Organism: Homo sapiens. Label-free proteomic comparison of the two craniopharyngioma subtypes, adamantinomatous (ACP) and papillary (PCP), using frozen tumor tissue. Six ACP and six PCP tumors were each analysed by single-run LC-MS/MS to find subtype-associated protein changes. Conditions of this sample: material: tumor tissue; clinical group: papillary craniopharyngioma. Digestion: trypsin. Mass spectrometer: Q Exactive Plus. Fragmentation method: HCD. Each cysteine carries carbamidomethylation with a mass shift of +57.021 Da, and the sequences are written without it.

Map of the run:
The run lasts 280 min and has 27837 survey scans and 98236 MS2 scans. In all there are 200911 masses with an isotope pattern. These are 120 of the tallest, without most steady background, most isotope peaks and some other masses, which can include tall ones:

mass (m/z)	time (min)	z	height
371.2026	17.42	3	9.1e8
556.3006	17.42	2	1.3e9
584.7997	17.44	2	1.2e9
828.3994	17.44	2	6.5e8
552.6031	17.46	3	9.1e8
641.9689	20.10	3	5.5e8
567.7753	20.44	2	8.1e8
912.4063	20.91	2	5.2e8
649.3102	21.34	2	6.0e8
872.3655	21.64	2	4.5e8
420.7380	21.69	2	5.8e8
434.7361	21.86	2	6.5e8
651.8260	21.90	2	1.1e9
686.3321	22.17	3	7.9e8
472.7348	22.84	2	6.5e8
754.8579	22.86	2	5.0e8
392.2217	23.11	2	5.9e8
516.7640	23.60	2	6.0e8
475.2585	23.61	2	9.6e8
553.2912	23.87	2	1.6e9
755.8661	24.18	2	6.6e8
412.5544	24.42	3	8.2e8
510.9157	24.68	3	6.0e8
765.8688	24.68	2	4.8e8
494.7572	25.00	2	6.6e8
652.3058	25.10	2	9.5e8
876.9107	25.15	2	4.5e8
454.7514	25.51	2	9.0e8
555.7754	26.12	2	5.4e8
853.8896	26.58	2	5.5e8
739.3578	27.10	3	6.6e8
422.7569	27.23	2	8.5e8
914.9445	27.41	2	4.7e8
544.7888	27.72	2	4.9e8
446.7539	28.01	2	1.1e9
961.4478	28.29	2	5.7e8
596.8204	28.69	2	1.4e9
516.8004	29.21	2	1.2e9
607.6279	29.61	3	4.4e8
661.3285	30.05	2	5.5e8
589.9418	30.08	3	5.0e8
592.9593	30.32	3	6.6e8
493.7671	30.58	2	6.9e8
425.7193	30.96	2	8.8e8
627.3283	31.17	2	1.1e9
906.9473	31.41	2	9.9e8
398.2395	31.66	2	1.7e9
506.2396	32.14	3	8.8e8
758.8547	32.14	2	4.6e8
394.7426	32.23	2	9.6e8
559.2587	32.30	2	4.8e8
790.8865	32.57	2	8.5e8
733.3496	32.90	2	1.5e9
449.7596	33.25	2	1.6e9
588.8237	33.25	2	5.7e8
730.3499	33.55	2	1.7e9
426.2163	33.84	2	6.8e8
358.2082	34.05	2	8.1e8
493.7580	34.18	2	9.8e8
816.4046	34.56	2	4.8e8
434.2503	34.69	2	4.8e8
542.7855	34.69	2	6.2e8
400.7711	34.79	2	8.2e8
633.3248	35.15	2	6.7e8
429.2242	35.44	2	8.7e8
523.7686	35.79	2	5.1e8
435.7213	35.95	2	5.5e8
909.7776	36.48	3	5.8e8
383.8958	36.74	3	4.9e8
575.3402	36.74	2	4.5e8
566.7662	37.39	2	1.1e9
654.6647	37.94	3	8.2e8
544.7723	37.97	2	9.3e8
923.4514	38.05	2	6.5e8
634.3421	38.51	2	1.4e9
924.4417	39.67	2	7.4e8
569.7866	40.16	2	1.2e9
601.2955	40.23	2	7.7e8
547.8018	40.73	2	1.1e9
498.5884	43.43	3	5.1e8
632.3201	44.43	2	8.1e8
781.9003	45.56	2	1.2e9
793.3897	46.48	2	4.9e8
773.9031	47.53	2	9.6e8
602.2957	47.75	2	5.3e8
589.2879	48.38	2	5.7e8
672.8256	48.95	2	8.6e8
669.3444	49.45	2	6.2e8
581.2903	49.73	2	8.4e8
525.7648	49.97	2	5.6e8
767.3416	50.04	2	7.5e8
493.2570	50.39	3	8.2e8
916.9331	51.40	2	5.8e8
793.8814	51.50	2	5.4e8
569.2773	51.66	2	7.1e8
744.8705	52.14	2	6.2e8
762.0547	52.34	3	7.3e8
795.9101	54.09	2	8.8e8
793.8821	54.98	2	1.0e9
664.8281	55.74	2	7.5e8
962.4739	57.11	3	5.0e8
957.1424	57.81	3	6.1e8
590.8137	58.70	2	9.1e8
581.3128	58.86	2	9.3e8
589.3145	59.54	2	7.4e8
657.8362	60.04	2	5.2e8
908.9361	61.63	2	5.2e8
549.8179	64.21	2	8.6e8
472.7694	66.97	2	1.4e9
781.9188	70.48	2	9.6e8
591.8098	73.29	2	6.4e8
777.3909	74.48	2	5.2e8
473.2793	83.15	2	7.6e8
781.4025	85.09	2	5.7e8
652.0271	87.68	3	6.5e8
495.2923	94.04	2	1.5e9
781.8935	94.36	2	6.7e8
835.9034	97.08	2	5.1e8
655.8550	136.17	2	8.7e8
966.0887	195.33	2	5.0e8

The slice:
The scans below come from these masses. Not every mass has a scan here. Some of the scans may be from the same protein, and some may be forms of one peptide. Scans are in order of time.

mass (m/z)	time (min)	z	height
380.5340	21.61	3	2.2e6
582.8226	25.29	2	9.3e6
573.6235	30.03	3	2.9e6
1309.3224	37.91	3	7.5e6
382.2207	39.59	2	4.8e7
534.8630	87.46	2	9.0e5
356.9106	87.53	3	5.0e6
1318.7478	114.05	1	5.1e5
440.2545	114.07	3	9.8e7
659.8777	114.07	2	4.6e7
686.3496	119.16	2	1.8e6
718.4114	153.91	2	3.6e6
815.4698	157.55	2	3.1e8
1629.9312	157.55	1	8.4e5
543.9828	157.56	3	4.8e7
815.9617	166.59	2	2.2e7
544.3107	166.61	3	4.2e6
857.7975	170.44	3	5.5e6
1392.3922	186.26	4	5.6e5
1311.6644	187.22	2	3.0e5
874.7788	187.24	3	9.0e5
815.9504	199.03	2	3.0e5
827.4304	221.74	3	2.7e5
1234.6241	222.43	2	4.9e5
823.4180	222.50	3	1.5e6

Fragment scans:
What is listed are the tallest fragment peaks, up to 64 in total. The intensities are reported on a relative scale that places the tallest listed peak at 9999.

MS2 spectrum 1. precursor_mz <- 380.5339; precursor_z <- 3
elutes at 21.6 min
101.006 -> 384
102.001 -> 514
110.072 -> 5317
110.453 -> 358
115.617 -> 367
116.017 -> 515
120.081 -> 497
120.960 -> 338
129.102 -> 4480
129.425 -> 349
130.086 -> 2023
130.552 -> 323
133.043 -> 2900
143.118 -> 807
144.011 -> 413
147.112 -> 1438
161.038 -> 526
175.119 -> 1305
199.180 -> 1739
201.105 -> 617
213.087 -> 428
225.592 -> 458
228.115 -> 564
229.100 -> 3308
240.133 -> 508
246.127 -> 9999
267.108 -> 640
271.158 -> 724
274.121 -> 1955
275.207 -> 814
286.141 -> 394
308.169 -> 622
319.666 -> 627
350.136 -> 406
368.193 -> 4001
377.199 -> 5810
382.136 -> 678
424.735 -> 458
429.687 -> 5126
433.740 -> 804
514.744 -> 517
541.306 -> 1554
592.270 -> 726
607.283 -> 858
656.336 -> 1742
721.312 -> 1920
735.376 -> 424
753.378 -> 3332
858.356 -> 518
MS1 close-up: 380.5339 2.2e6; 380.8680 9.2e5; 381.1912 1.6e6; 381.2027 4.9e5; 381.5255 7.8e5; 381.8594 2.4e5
Sequences that fit:
#1 CIIPN(+0.98)HEKK - 99%
Explained peaks: [(110.07, "imm. H"), (129.10, "y1-H2O"), (130.09, "y1-NH3"), (133.04, "a1"), (147.11, "y1"), (213.09, "PN(+0.98) internal"), (246.13, "a2"), (267.11, "HE internal"), (271.16, "y4^2"), (274.12, "b2"), (275.21, "y2"), (319.67, "y5-H2O^2"), (368.19, "y6-H2O^2"), (377.20, "y6^2"), (382.14, "N(+0.98)HE internal"), (424.74, "y7-H2O^2"), (433.74, "y7^2"), (541.31, "y4"), (607.28, "PN(+0.98)HEK internal"), (656.34, "y5"), (735.38, "y6-H2O"), (753.38, "y6")]

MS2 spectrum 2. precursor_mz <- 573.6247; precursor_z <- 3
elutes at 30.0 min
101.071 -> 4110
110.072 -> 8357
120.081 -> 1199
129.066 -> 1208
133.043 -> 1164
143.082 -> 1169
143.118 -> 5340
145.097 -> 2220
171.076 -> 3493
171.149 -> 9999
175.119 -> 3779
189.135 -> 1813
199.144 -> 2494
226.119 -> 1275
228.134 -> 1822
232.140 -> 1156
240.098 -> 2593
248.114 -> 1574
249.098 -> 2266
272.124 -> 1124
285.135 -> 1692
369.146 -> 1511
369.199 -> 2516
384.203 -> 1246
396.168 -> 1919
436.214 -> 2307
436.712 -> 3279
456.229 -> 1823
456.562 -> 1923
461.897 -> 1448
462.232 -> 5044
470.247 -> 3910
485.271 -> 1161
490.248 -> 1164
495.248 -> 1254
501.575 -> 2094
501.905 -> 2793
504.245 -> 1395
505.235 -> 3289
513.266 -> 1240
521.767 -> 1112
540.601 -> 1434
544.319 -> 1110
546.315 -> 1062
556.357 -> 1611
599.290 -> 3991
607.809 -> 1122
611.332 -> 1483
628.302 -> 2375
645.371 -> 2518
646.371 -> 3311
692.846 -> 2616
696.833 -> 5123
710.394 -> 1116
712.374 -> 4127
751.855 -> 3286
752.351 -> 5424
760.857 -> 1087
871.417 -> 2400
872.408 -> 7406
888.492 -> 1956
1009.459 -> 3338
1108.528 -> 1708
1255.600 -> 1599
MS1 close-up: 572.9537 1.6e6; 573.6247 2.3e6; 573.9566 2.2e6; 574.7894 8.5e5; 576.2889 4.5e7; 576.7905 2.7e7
Sequences that fit:
#1 VVQHFVHCIETHGR - 99%
Explained peaks: [(101.07, "imm. Q"), (110.07, "imm. H"), (120.08, "imm. F"), (133.04, "imm. C(cam)"), (171.15, "a2"), (175.12, "y1"), (199.14, "b2"), (228.13, "VQ internal"), (232.14, "y2"), (285.14, "HF internal"), (369.20, "y3"), (384.20, "HFV internal"), (470.25, "y4"), (495.25, "b8-H2O^2"), (504.25, "b8^2"), (505.24, "y8^2"), (540.60, "y13^3"), (599.29, "y5"), (611.33, "b5"), (628.30, "y10^2"), (696.83, "y11^2"), (710.39, "b6"), (712.37, "y6"), (751.86, "y12-H2O^2"), (752.35, "y12-NH3^2"), (760.86, "y12^2"), (872.41, "y7"), (1009.46, "y8"), (1108.53, "y9"), (1255.60, "y10")]

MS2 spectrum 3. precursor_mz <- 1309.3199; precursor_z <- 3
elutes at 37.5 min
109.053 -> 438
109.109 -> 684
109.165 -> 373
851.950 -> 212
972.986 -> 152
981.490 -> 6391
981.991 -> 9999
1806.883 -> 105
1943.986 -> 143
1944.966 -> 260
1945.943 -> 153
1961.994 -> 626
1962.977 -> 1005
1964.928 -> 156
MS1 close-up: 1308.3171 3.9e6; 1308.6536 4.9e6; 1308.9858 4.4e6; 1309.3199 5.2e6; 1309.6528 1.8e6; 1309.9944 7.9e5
Sequences that fit: unassigned

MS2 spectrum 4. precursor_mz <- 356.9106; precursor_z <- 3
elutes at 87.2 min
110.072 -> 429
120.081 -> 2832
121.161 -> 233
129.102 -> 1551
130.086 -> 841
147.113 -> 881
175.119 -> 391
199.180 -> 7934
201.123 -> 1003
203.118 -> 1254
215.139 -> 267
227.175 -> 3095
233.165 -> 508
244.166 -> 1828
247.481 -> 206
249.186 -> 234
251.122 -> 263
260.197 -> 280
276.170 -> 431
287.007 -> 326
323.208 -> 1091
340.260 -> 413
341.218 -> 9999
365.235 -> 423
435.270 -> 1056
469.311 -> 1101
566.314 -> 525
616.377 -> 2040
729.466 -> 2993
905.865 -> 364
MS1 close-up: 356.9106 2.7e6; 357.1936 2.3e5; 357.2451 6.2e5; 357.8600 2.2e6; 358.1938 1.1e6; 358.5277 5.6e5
Sequences that fit:
#1 ILLLFKPPK - 99%
Explained peaks: [(120.08, "imm. F"), (129.10, "y1-H2O"), (130.09, "y1-NH3"), (147.11, "y1"), (199.18, "a2"), (227.18, "b2"), (244.17, "y2"), (276.17, "FK internal"), (323.21, "y3-H2O"), (340.26, "b3"), (341.22, "y3"), (365.24, "y6^2"), (469.31, "y4"), (616.38, "y5"), (729.47, "y6")]

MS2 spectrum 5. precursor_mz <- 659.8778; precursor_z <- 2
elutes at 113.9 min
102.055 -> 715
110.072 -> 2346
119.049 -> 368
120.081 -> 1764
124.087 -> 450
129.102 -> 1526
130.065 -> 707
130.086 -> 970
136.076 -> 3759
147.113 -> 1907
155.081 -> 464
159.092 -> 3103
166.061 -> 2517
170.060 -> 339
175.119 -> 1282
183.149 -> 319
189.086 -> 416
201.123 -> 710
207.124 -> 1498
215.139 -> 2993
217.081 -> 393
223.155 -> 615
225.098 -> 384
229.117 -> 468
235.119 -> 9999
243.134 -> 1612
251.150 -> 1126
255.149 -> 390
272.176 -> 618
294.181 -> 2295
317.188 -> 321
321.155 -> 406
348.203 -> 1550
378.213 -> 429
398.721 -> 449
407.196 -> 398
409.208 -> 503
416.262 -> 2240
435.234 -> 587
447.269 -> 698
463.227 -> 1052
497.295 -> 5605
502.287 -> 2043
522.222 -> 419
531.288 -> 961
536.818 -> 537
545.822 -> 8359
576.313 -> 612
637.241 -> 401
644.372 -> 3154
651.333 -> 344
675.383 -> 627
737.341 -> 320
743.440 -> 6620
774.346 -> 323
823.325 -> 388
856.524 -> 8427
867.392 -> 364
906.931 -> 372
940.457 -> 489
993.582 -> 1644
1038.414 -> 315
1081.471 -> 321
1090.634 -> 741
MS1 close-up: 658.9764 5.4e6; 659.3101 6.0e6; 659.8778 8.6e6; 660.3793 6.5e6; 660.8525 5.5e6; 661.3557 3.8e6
Sequences that fit:
#1 LDPHLVLDQLR - 99%
Explained peaks: [(110.07, "imm. H"), (175.12, "y1"), (201.12, "a2"), (207.12, "PH-CO internal"), (223.16, "HL-CO internal"), (229.12, "b2"), (235.12, "PH internal"), (251.15, "HL internal"), (348.20, "PHL internal"), (416.26, "y3"), (435.23, "a4"), (447.27, "PHLV internal"), (463.23, "b4"), (497.30, "y8^2"), (531.29, "y4"), (536.82, "y9-H2O^2"), (545.82, "y9^2"), (576.31, "b5"), (644.37, "y5"), (675.38, "b6"), (743.44, "y6"), (856.52, "y7"), (993.58, "y8"), (1090.63, "y9")]

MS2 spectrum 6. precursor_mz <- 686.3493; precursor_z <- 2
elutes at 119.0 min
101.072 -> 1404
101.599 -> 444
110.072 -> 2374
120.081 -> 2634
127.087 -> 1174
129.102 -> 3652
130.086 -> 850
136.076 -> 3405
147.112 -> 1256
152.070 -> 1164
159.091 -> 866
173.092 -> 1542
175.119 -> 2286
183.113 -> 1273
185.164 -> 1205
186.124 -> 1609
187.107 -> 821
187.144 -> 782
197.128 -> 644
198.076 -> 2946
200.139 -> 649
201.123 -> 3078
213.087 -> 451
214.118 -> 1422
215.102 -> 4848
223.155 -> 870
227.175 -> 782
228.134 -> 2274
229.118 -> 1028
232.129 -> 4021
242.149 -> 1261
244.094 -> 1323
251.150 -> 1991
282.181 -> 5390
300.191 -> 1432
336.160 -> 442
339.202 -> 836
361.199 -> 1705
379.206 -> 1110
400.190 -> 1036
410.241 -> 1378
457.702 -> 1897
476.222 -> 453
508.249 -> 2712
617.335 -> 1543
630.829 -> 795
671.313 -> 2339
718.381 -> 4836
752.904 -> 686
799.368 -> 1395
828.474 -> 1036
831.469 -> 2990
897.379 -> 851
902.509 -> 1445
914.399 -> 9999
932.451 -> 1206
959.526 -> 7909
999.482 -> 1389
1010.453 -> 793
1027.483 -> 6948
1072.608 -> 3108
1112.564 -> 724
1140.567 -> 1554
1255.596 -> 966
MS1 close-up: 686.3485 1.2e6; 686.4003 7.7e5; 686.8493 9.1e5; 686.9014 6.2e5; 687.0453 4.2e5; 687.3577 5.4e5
Sequences that fit:
#1 HLQEYQDLLNV - 99%
Explained peaks: [(101.07, "imm. Q"), (110.07, "imm. H"), (136.08, "imm. Y"), (214.12, "y2-H2O"), (215.10, "y2-NH3"), (223.16, "a2"), (232.13, "y2"), (251.15, "b2"), (336.16, "b5^2"), (361.20, "b3-H2O"), (379.21, "b3"), (400.19, "b6^2"), (457.70, "b7^2"), (508.25, "b4"), (671.31, "b5"), (799.37, "b6"), (897.38, "b7-NH3"), (914.40, "b7"), (999.48, "a8"), (1010.45, "b8-NH3"), (1027.48, "b8"), (1112.56, "a9"), (1140.57, "b9")]

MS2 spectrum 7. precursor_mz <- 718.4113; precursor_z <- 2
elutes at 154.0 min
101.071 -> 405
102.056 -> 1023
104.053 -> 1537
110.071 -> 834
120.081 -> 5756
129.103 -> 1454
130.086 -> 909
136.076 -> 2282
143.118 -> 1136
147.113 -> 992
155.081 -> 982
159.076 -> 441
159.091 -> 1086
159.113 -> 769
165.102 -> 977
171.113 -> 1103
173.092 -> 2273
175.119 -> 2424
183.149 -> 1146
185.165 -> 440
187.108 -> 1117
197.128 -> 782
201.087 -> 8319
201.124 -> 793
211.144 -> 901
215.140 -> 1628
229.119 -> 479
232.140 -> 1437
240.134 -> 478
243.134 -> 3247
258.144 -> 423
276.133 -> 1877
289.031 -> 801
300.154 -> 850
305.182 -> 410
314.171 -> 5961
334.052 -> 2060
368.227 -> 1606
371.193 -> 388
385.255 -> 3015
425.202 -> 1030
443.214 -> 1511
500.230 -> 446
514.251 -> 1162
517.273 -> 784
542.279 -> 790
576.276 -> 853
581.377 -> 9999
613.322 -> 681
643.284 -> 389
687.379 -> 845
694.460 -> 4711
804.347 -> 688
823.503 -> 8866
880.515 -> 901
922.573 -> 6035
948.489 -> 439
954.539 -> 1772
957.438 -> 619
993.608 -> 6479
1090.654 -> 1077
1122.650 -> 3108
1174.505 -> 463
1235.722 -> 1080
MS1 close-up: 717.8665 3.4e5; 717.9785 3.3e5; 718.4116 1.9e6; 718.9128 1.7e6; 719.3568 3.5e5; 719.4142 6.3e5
Sequences that fit:
#1 AELEAVELPVPIR - 99%
Explained peaks: [(102.06, "imm. E"), (143.12, "AV-CO internal"), (171.11, "AV internal"), (173.09, "a2"), (175.12, "y1"), (183.15, "LP-CO internal"), (197.13, "PV internal"), (201.09, "b2"), (201.12, "VE-CO internal"), (211.14, "LP internal"), (215.14, "EL-CO internal"), (229.12, "VE internal"), (243.13, "EL internal"), (300.15, "EAV internal"), (314.17, "b3"), (368.23, "y3-NH3"), (385.26, "y3"), (425.20, "b4-H2O"), (443.21, "b4"), (514.25, "b5"), (581.38, "y5"), (613.32, "b6"), (694.46, "y6"), (823.50, "y7"), (922.57, "y8"), (993.61, "y9"), (1122.65, "y10")]

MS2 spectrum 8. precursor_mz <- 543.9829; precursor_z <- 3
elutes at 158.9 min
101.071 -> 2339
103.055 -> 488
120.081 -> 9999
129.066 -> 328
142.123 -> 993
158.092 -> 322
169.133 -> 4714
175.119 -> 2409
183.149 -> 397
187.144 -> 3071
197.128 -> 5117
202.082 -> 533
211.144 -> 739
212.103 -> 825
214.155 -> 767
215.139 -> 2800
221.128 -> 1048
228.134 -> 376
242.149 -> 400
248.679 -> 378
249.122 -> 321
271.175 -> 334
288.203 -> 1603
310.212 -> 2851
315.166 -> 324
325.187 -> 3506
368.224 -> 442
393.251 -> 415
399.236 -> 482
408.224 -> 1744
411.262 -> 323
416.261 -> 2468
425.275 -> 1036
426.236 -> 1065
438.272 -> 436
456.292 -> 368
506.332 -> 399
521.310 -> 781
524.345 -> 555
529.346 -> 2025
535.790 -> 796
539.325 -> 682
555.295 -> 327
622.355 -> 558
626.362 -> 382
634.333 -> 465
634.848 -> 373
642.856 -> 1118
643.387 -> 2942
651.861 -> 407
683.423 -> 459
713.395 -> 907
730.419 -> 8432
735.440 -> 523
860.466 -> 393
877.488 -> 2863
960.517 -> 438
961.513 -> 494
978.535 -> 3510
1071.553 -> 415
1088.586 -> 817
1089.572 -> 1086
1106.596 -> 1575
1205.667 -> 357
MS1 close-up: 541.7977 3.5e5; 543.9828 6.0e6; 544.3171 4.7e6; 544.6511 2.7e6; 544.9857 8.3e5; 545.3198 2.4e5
Sequences that fit:
#1 ITIPVQTFSNLQIR - 99%
Explained peaks: [(101.07, "imm. Q"), (120.08, "imm. F"), (158.09, "y1-NH3"), (175.12, "y1"), (183.15, "IP-CO internal"), (187.14, "a2"), (197.13, "b2-H2O"), (202.08, "SN internal"), (211.14, "IP internal"), (214.16, "LQ-CO internal"), (215.14, "b2"), (221.13, "TF-CO internal"), (228.13, "VQ internal"), (242.15, "LQ internal"), (249.12, "TF internal"), (271.18, "y2-NH3"), (288.20, "y2"), (310.21, "b3-H2O"), (315.17, "SNL internal"), (325.19, "PVQ internal"), (399.24, "y3-NH3"), (411.26, "TIPV internal"), (416.26, "y3"), (425.28, "b4"), (426.24, "PVQT internal"), (438.27, "IPVQ internal"), (506.33, "b5-H2O"), (524.35, "b5"), (529.35, "y4"), (626.36, "y5-NH3"), (642.86, "y11-H2O^2"), (643.39, "y5"), (651.86, "y11^2"), (713.40, "y6-NH3"), (730.42, "y6"), (735.44, "b7-H2O"), (860.47, "y7-NH3"), (877.49, "y7"), (960.52, "y8-H2O"), (961.51, "y8-NH3"), (978.54, "y8"), (1088.59, "y9-H2O"), (1089.57, "y9-NH3"), (1106.60, "y9"), (1205.67, "y10")]

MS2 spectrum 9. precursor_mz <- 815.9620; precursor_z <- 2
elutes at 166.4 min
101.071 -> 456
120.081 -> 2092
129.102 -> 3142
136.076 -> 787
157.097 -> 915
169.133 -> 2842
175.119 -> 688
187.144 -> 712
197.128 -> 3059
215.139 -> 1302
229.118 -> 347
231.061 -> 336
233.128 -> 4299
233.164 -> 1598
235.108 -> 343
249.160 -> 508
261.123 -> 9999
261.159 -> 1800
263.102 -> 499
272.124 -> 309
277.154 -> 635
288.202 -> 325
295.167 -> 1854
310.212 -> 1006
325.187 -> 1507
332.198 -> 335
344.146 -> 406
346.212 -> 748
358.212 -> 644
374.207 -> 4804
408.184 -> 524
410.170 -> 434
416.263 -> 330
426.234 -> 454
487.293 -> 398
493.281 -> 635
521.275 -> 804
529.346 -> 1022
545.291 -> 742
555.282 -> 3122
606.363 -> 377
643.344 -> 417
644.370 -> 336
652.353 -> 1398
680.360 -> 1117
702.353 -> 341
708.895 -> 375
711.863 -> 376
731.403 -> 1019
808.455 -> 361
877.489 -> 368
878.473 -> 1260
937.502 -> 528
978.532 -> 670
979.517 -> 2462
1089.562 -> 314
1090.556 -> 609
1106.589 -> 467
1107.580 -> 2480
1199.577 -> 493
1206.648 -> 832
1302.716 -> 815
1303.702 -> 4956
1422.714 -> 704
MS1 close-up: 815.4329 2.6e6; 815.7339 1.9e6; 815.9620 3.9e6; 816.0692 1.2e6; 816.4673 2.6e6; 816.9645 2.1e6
Compared with scan 8, the neutral mass is about 0.98 Da heavier. Recurring here: that scan's b2, y1, y2, y3 and y4. Shifted by that mass: that scan's y5 to 644.37, y6 to 731.40, y7 to 878.47, y8 to 979.52, y9 to 1107.58.
Sequences that fit:
#1 ITIPVQTFSN(+0.98)LQIR - 99%
Explained peaks: [(101.07, "imm. Q"), (120.08, "imm. F"), (175.12, "y1"), (187.14, "a2"), (197.13, "b2-H2O"), (215.14, "b2"), (288.20, "y2"), (310.21, "b3-H2O"), (325.19, "PVQ internal"), (416.26, "y3"), (426.23, "PVQT internal"), (529.35, "y4"), (545.29, "y9-H2O^2"), (643.34, "y11-H2O^2"), (644.37, "y5"), (652.35, "y11^2"), (708.90, "y12^2"), (731.40, "y6"), (878.47, "y7"), (979.52, "y8"), (1089.56, "y9-H2O"), (1090.56, "y9-NH3"), (1107.58, "y9"), (1206.65, "y10"), (1303.70, "y11")]

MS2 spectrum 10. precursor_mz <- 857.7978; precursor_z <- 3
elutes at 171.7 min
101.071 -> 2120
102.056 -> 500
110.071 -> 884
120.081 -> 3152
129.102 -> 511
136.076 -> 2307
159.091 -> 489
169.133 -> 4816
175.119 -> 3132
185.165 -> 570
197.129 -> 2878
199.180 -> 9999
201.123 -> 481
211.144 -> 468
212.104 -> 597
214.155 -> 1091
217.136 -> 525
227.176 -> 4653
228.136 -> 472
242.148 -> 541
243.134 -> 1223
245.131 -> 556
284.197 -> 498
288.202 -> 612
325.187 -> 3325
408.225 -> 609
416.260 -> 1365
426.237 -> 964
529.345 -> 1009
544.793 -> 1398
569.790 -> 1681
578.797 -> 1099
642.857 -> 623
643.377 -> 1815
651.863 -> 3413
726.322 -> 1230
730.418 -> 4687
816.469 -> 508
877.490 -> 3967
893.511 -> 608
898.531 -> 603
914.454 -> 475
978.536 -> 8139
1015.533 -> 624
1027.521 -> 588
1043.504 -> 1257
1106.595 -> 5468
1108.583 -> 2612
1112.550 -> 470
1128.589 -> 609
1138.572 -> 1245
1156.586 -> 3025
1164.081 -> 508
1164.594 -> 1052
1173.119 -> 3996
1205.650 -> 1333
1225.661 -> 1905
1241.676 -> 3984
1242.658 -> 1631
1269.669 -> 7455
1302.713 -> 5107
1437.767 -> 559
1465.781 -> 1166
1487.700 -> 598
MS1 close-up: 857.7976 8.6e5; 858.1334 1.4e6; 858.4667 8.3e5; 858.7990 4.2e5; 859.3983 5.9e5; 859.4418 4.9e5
Relative to scan 9, this peptide measures about 940.46 Da heavier. Recurring here: scan 9's y1, y2, y3 and y4.
Sequences that fit:
#1 LLEGEEN(+0.98)RITIPVQTFSNLQIR - 95%
Explained peaks: [(101.07, "imm. Q"), (102.06, "imm. E"), (120.08, "imm. F"), (169.13, "PV-CO internal"), (175.12, "y1"), (197.13, "PV internal"), (199.18, "a2"), (211.14, "IP internal"), (214.16, "LQ-CO internal"), (227.18, "b2"), (228.14, "VQ internal"), (242.15, "LQ internal"), (243.13, "LE internal"), (288.20, "y2"), (325.19, "PVQ internal"), (416.26, "y3"), (426.24, "PVQT internal"), (529.35, "y4"), (544.79, "y9-H2O^2"), (569.79, "b10-H2O^2"), (578.80, "b10^2"), (642.86, "y11-H2O^2"), (651.86, "y11^2"), (730.42, "y6"), (877.49, "y7"), (893.51, "y15^2"), (978.54, "y8"), (1106.60, "y9"), (1108.58, "y19^2"), (1128.59, "a10"), (1138.57, "b10-H2O"), (1156.59, "b10"), (1164.59, "y20-NH3^2"), (1173.12, "y20^2"), (1205.65, "y10"), (1241.68, "a11"), (1269.67, "b11"), (1302.71, "y11"), (1465.78, "b13")]

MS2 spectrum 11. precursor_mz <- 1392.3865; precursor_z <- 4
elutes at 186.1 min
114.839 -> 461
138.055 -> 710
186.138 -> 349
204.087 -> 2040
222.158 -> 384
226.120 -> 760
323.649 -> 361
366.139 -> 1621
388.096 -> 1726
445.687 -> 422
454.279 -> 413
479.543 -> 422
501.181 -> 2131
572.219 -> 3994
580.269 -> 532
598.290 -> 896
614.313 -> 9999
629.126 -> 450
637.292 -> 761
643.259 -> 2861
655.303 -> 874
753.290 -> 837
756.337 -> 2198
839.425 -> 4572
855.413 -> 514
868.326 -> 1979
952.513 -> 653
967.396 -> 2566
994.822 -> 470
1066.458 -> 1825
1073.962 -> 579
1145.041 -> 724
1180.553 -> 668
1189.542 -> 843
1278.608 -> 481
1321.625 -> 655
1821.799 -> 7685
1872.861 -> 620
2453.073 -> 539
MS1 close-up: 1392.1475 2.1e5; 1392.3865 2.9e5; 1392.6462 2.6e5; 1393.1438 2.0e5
Sequences that fit: no reliable match

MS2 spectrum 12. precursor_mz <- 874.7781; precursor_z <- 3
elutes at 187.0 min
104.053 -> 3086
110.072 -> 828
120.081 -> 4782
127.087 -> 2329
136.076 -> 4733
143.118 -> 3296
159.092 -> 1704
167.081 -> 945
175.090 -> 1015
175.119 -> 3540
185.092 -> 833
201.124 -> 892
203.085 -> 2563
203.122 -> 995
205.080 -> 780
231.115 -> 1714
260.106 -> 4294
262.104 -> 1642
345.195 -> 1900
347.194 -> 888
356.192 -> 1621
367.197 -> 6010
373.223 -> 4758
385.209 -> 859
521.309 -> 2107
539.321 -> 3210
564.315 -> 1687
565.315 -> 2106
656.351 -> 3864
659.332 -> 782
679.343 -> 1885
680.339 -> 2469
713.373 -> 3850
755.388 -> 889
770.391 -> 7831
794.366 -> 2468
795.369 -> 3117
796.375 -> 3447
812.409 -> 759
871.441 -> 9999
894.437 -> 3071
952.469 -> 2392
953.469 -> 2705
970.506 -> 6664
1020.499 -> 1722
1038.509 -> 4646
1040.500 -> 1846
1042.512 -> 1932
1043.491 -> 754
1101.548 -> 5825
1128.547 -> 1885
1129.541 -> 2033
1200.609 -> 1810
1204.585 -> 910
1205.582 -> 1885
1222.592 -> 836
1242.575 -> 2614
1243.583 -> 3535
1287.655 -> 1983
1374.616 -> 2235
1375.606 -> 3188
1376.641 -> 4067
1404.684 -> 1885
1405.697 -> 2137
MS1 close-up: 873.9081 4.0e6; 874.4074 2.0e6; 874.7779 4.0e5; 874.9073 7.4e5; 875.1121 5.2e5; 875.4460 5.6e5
Sequences that fit:
#1 LTGPGLSEGPEPSISVMVTGGPWPTR - 99%
Explained peaks: [(104.05, "imm. M"), (159.09, "imm. W"), (167.08, "PS-H2O internal"), (175.12, "y1"), (185.09, "PS internal"), (201.12, "LS internal"), (203.12, "VM-CO internal"), (231.12, "VM internal"), (356.19, "y3-NH3"), (373.22, "y3"), (385.21, "PSIS internal"), (521.31, "b6-H2O"), (539.32, "b6"), (656.35, "y5"), (713.37, "y6"), (755.39, "b8"), (770.39, "y7"), (812.41, "b9"), (871.44, "y8"), (953.47, "y9-NH3"), (970.51, "y9"), (1020.50, "b11-H2O"), (1038.51, "b11"), (1042.51, "y20^2"), (1101.55, "y10"), (1200.61, "y11"), (1204.59, "y24^2"), (1222.59, "b13"), (1287.66, "y12"), (1404.68, "b15-H2O"), (1405.70, "b15-H2O iso1")]

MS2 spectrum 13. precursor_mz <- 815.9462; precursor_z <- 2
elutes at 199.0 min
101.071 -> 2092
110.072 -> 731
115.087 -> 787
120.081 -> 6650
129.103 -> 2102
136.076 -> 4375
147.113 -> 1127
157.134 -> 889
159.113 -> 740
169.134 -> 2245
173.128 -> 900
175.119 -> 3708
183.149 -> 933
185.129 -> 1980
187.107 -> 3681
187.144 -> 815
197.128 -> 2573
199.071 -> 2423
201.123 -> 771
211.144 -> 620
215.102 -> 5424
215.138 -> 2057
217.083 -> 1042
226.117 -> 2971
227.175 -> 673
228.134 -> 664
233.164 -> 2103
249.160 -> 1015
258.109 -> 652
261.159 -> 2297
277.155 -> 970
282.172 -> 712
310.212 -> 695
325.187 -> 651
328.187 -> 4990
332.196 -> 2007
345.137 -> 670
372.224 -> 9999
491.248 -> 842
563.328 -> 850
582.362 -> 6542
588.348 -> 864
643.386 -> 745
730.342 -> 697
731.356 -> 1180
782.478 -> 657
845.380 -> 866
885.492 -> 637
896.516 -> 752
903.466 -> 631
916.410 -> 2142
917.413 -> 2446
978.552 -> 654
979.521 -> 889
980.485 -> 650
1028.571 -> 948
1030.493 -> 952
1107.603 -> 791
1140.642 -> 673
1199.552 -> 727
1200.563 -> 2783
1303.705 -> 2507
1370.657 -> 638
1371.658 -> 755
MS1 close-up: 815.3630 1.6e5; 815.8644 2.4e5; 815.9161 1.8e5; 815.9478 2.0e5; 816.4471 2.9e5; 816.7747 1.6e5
Sequences that fit:
#1 DVLYLMNSIPLPQK - 99%
Explained peaks: [(101.07, "imm. Q"), (129.10, "y1-H2O"), (136.08, "imm. Y"), (147.11, "y1"), (187.11, "a2"), (215.10, "b2"), (328.19, "b3"), (372.22, "y3"), (491.25, "b4"), (582.36, "y5"), (782.48, "y7"), (896.52, "y8"), (1140.64, "y10"), (1303.71, "y11")]

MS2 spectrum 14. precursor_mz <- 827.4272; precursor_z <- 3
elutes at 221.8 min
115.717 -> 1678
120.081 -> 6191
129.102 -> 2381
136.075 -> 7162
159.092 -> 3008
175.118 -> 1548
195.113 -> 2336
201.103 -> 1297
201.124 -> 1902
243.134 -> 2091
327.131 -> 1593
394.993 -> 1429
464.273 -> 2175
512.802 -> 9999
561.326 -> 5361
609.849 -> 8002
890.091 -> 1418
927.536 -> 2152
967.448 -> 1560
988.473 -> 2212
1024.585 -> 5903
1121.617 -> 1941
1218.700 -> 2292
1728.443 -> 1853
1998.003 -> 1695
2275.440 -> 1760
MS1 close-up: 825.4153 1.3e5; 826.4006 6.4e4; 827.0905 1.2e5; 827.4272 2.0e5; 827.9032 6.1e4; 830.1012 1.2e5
Sequences that fit:
#1 MEVFQEYYGLPPPPGAIGPFLR as its M+2 isotope - 60%
Explained peaks: [(120.08, "imm. F"), (136.08, "imm. Y"), (175.12, "y1"), (195.11, "PP internal"), (327.13, "YY internal"), (464.27, "y9^2"), (512.80, "y10^2"), (561.33, "y11^2"), (609.85, "y12^2"), (927.54, "y9"), (1024.59, "y10"), (1218.70, "y12")]

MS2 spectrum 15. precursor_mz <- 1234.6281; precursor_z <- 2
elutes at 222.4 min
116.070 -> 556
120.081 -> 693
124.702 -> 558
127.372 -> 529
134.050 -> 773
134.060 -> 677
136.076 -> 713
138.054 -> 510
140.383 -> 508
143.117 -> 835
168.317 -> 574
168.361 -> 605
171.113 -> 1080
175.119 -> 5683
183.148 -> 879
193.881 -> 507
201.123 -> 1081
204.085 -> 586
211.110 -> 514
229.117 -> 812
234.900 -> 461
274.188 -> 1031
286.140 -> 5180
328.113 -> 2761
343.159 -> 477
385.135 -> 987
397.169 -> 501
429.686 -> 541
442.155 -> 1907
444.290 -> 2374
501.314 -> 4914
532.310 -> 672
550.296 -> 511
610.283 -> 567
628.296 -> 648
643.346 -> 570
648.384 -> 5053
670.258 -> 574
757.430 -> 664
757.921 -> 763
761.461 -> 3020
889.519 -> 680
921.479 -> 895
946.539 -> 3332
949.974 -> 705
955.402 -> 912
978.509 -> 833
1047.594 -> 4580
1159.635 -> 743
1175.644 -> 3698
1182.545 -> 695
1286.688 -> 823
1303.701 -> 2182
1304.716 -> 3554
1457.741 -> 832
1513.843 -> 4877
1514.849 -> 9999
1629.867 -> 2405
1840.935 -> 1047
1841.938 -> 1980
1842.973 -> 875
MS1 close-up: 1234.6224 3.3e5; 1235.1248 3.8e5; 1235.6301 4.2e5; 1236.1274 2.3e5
Sequences that fit:
#1 GLDLN(+0.98)GGPDDPLQQTGQLFGGLVR - 90%
Explained peaks: [(120.08, "imm. F"), (143.12, "a2"), (171.11, "b2"), (175.12, "y1"), (201.12, "LD-CO internal"), (229.12, "LD internal"), (274.19, "y2"), (286.14, "b3"), (328.11, "PDD internal"), (343.16, "LN(+0.98)GG internal"), (385.14, "GPDD internal"), (444.29, "y4"), (501.31, "y5"), (610.28, "b7-H2O"), (628.30, "b7"), (643.35, "y12-H2O^2"), (648.38, "y6"), (757.43, "y14^2"), (761.46, "y7"), (889.52, "y8"), (946.54, "y9"), (955.40, "b10"), (1047.59, "y10"), (1175.64, "y11"), (1286.69, "y12-NH3"), (1303.70, "y12"), (1513.84, "y14"), (1840.94, "y17"), (1841.94, "y17 iso1")]

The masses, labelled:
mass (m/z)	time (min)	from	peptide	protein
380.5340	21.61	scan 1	CIIPN(+0.98)HEKK	MYH9
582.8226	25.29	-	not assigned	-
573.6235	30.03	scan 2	VVQHFVHCIETHGR	ITPR2 (or a close relative)
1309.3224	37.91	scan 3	not assigned	-
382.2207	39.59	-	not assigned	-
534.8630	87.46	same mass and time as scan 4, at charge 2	ILLLFKPPK	SLC4A1
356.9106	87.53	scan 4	ILLLFKPPK	SLC4A1
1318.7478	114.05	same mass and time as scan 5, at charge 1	LDPHLVLDQLR	MYH9 (or a close relative)
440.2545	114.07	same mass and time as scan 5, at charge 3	LDPHLVLDQLR	MYH9 (or a close relative)
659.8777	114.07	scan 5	LDPHLVLDQLR	MYH9 (or a close relative)
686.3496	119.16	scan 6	HLQEYQDLLNV	GFAP
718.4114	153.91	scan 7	AELEAVELPVPIR	SLC4A1
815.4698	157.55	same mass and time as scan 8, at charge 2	ITIPVQTFSNLQIR	GFAP
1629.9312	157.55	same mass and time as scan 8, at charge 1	ITIPVQTFSNLQIR	GFAP
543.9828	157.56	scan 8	ITIPVQTFSNLQIR	GFAP
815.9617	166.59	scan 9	ITIPVQTFSN(+0.98)LQIR	GFAP
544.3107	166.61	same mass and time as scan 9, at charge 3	ITIPVQTFSN(+0.98)LQIR	GFAP
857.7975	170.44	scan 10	LLEGEEN(+0.98)RITIPVQTFSNLQIR	GFAP
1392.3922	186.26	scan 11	not assigned	-
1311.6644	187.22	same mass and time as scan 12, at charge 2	LTGPGLSEGPEPSISVMVTGGPWPTR	MZB1
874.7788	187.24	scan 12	LTGPGLSEGPEPSISVMVTGGPWPTR	MZB1
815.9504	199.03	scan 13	DVLYLMNSIPLPQK	VPS13C
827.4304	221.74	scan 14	MEVFQEYYGLPPPPGAIGPFLR as its M+2 isotope (uncertain)	VAV1, if the peptide is right
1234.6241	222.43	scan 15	GLDLN(+0.98)GGPDDPLQQTGQLFGGLVR	SLC4A1
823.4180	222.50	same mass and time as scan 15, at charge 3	GLDLN(+0.98)GGPDDPLQQTGQLFGGLVR	SLC4A1

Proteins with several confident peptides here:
- Scans 1 and 5: 2 peptides of Myosin-9 (MYH9, P35579). These scans cover residues 671-679 and 683-693 of its 1960 residues. 1 of the peptides could also come from a close relative.
- Scans 4, 7 and 15: 3 peptides of Band 3 anion transport protein (SLC4A1, P02730). These scans cover residues 251-263, 361-384 and 809-817 of its 911 residues.
- Scans 6, 8, 9 and 10: 3 peptides of Glial fibrillary acidic protein (GFAP, P14136). These scans cover residues 345-355 and 369-390 of its 432 residues.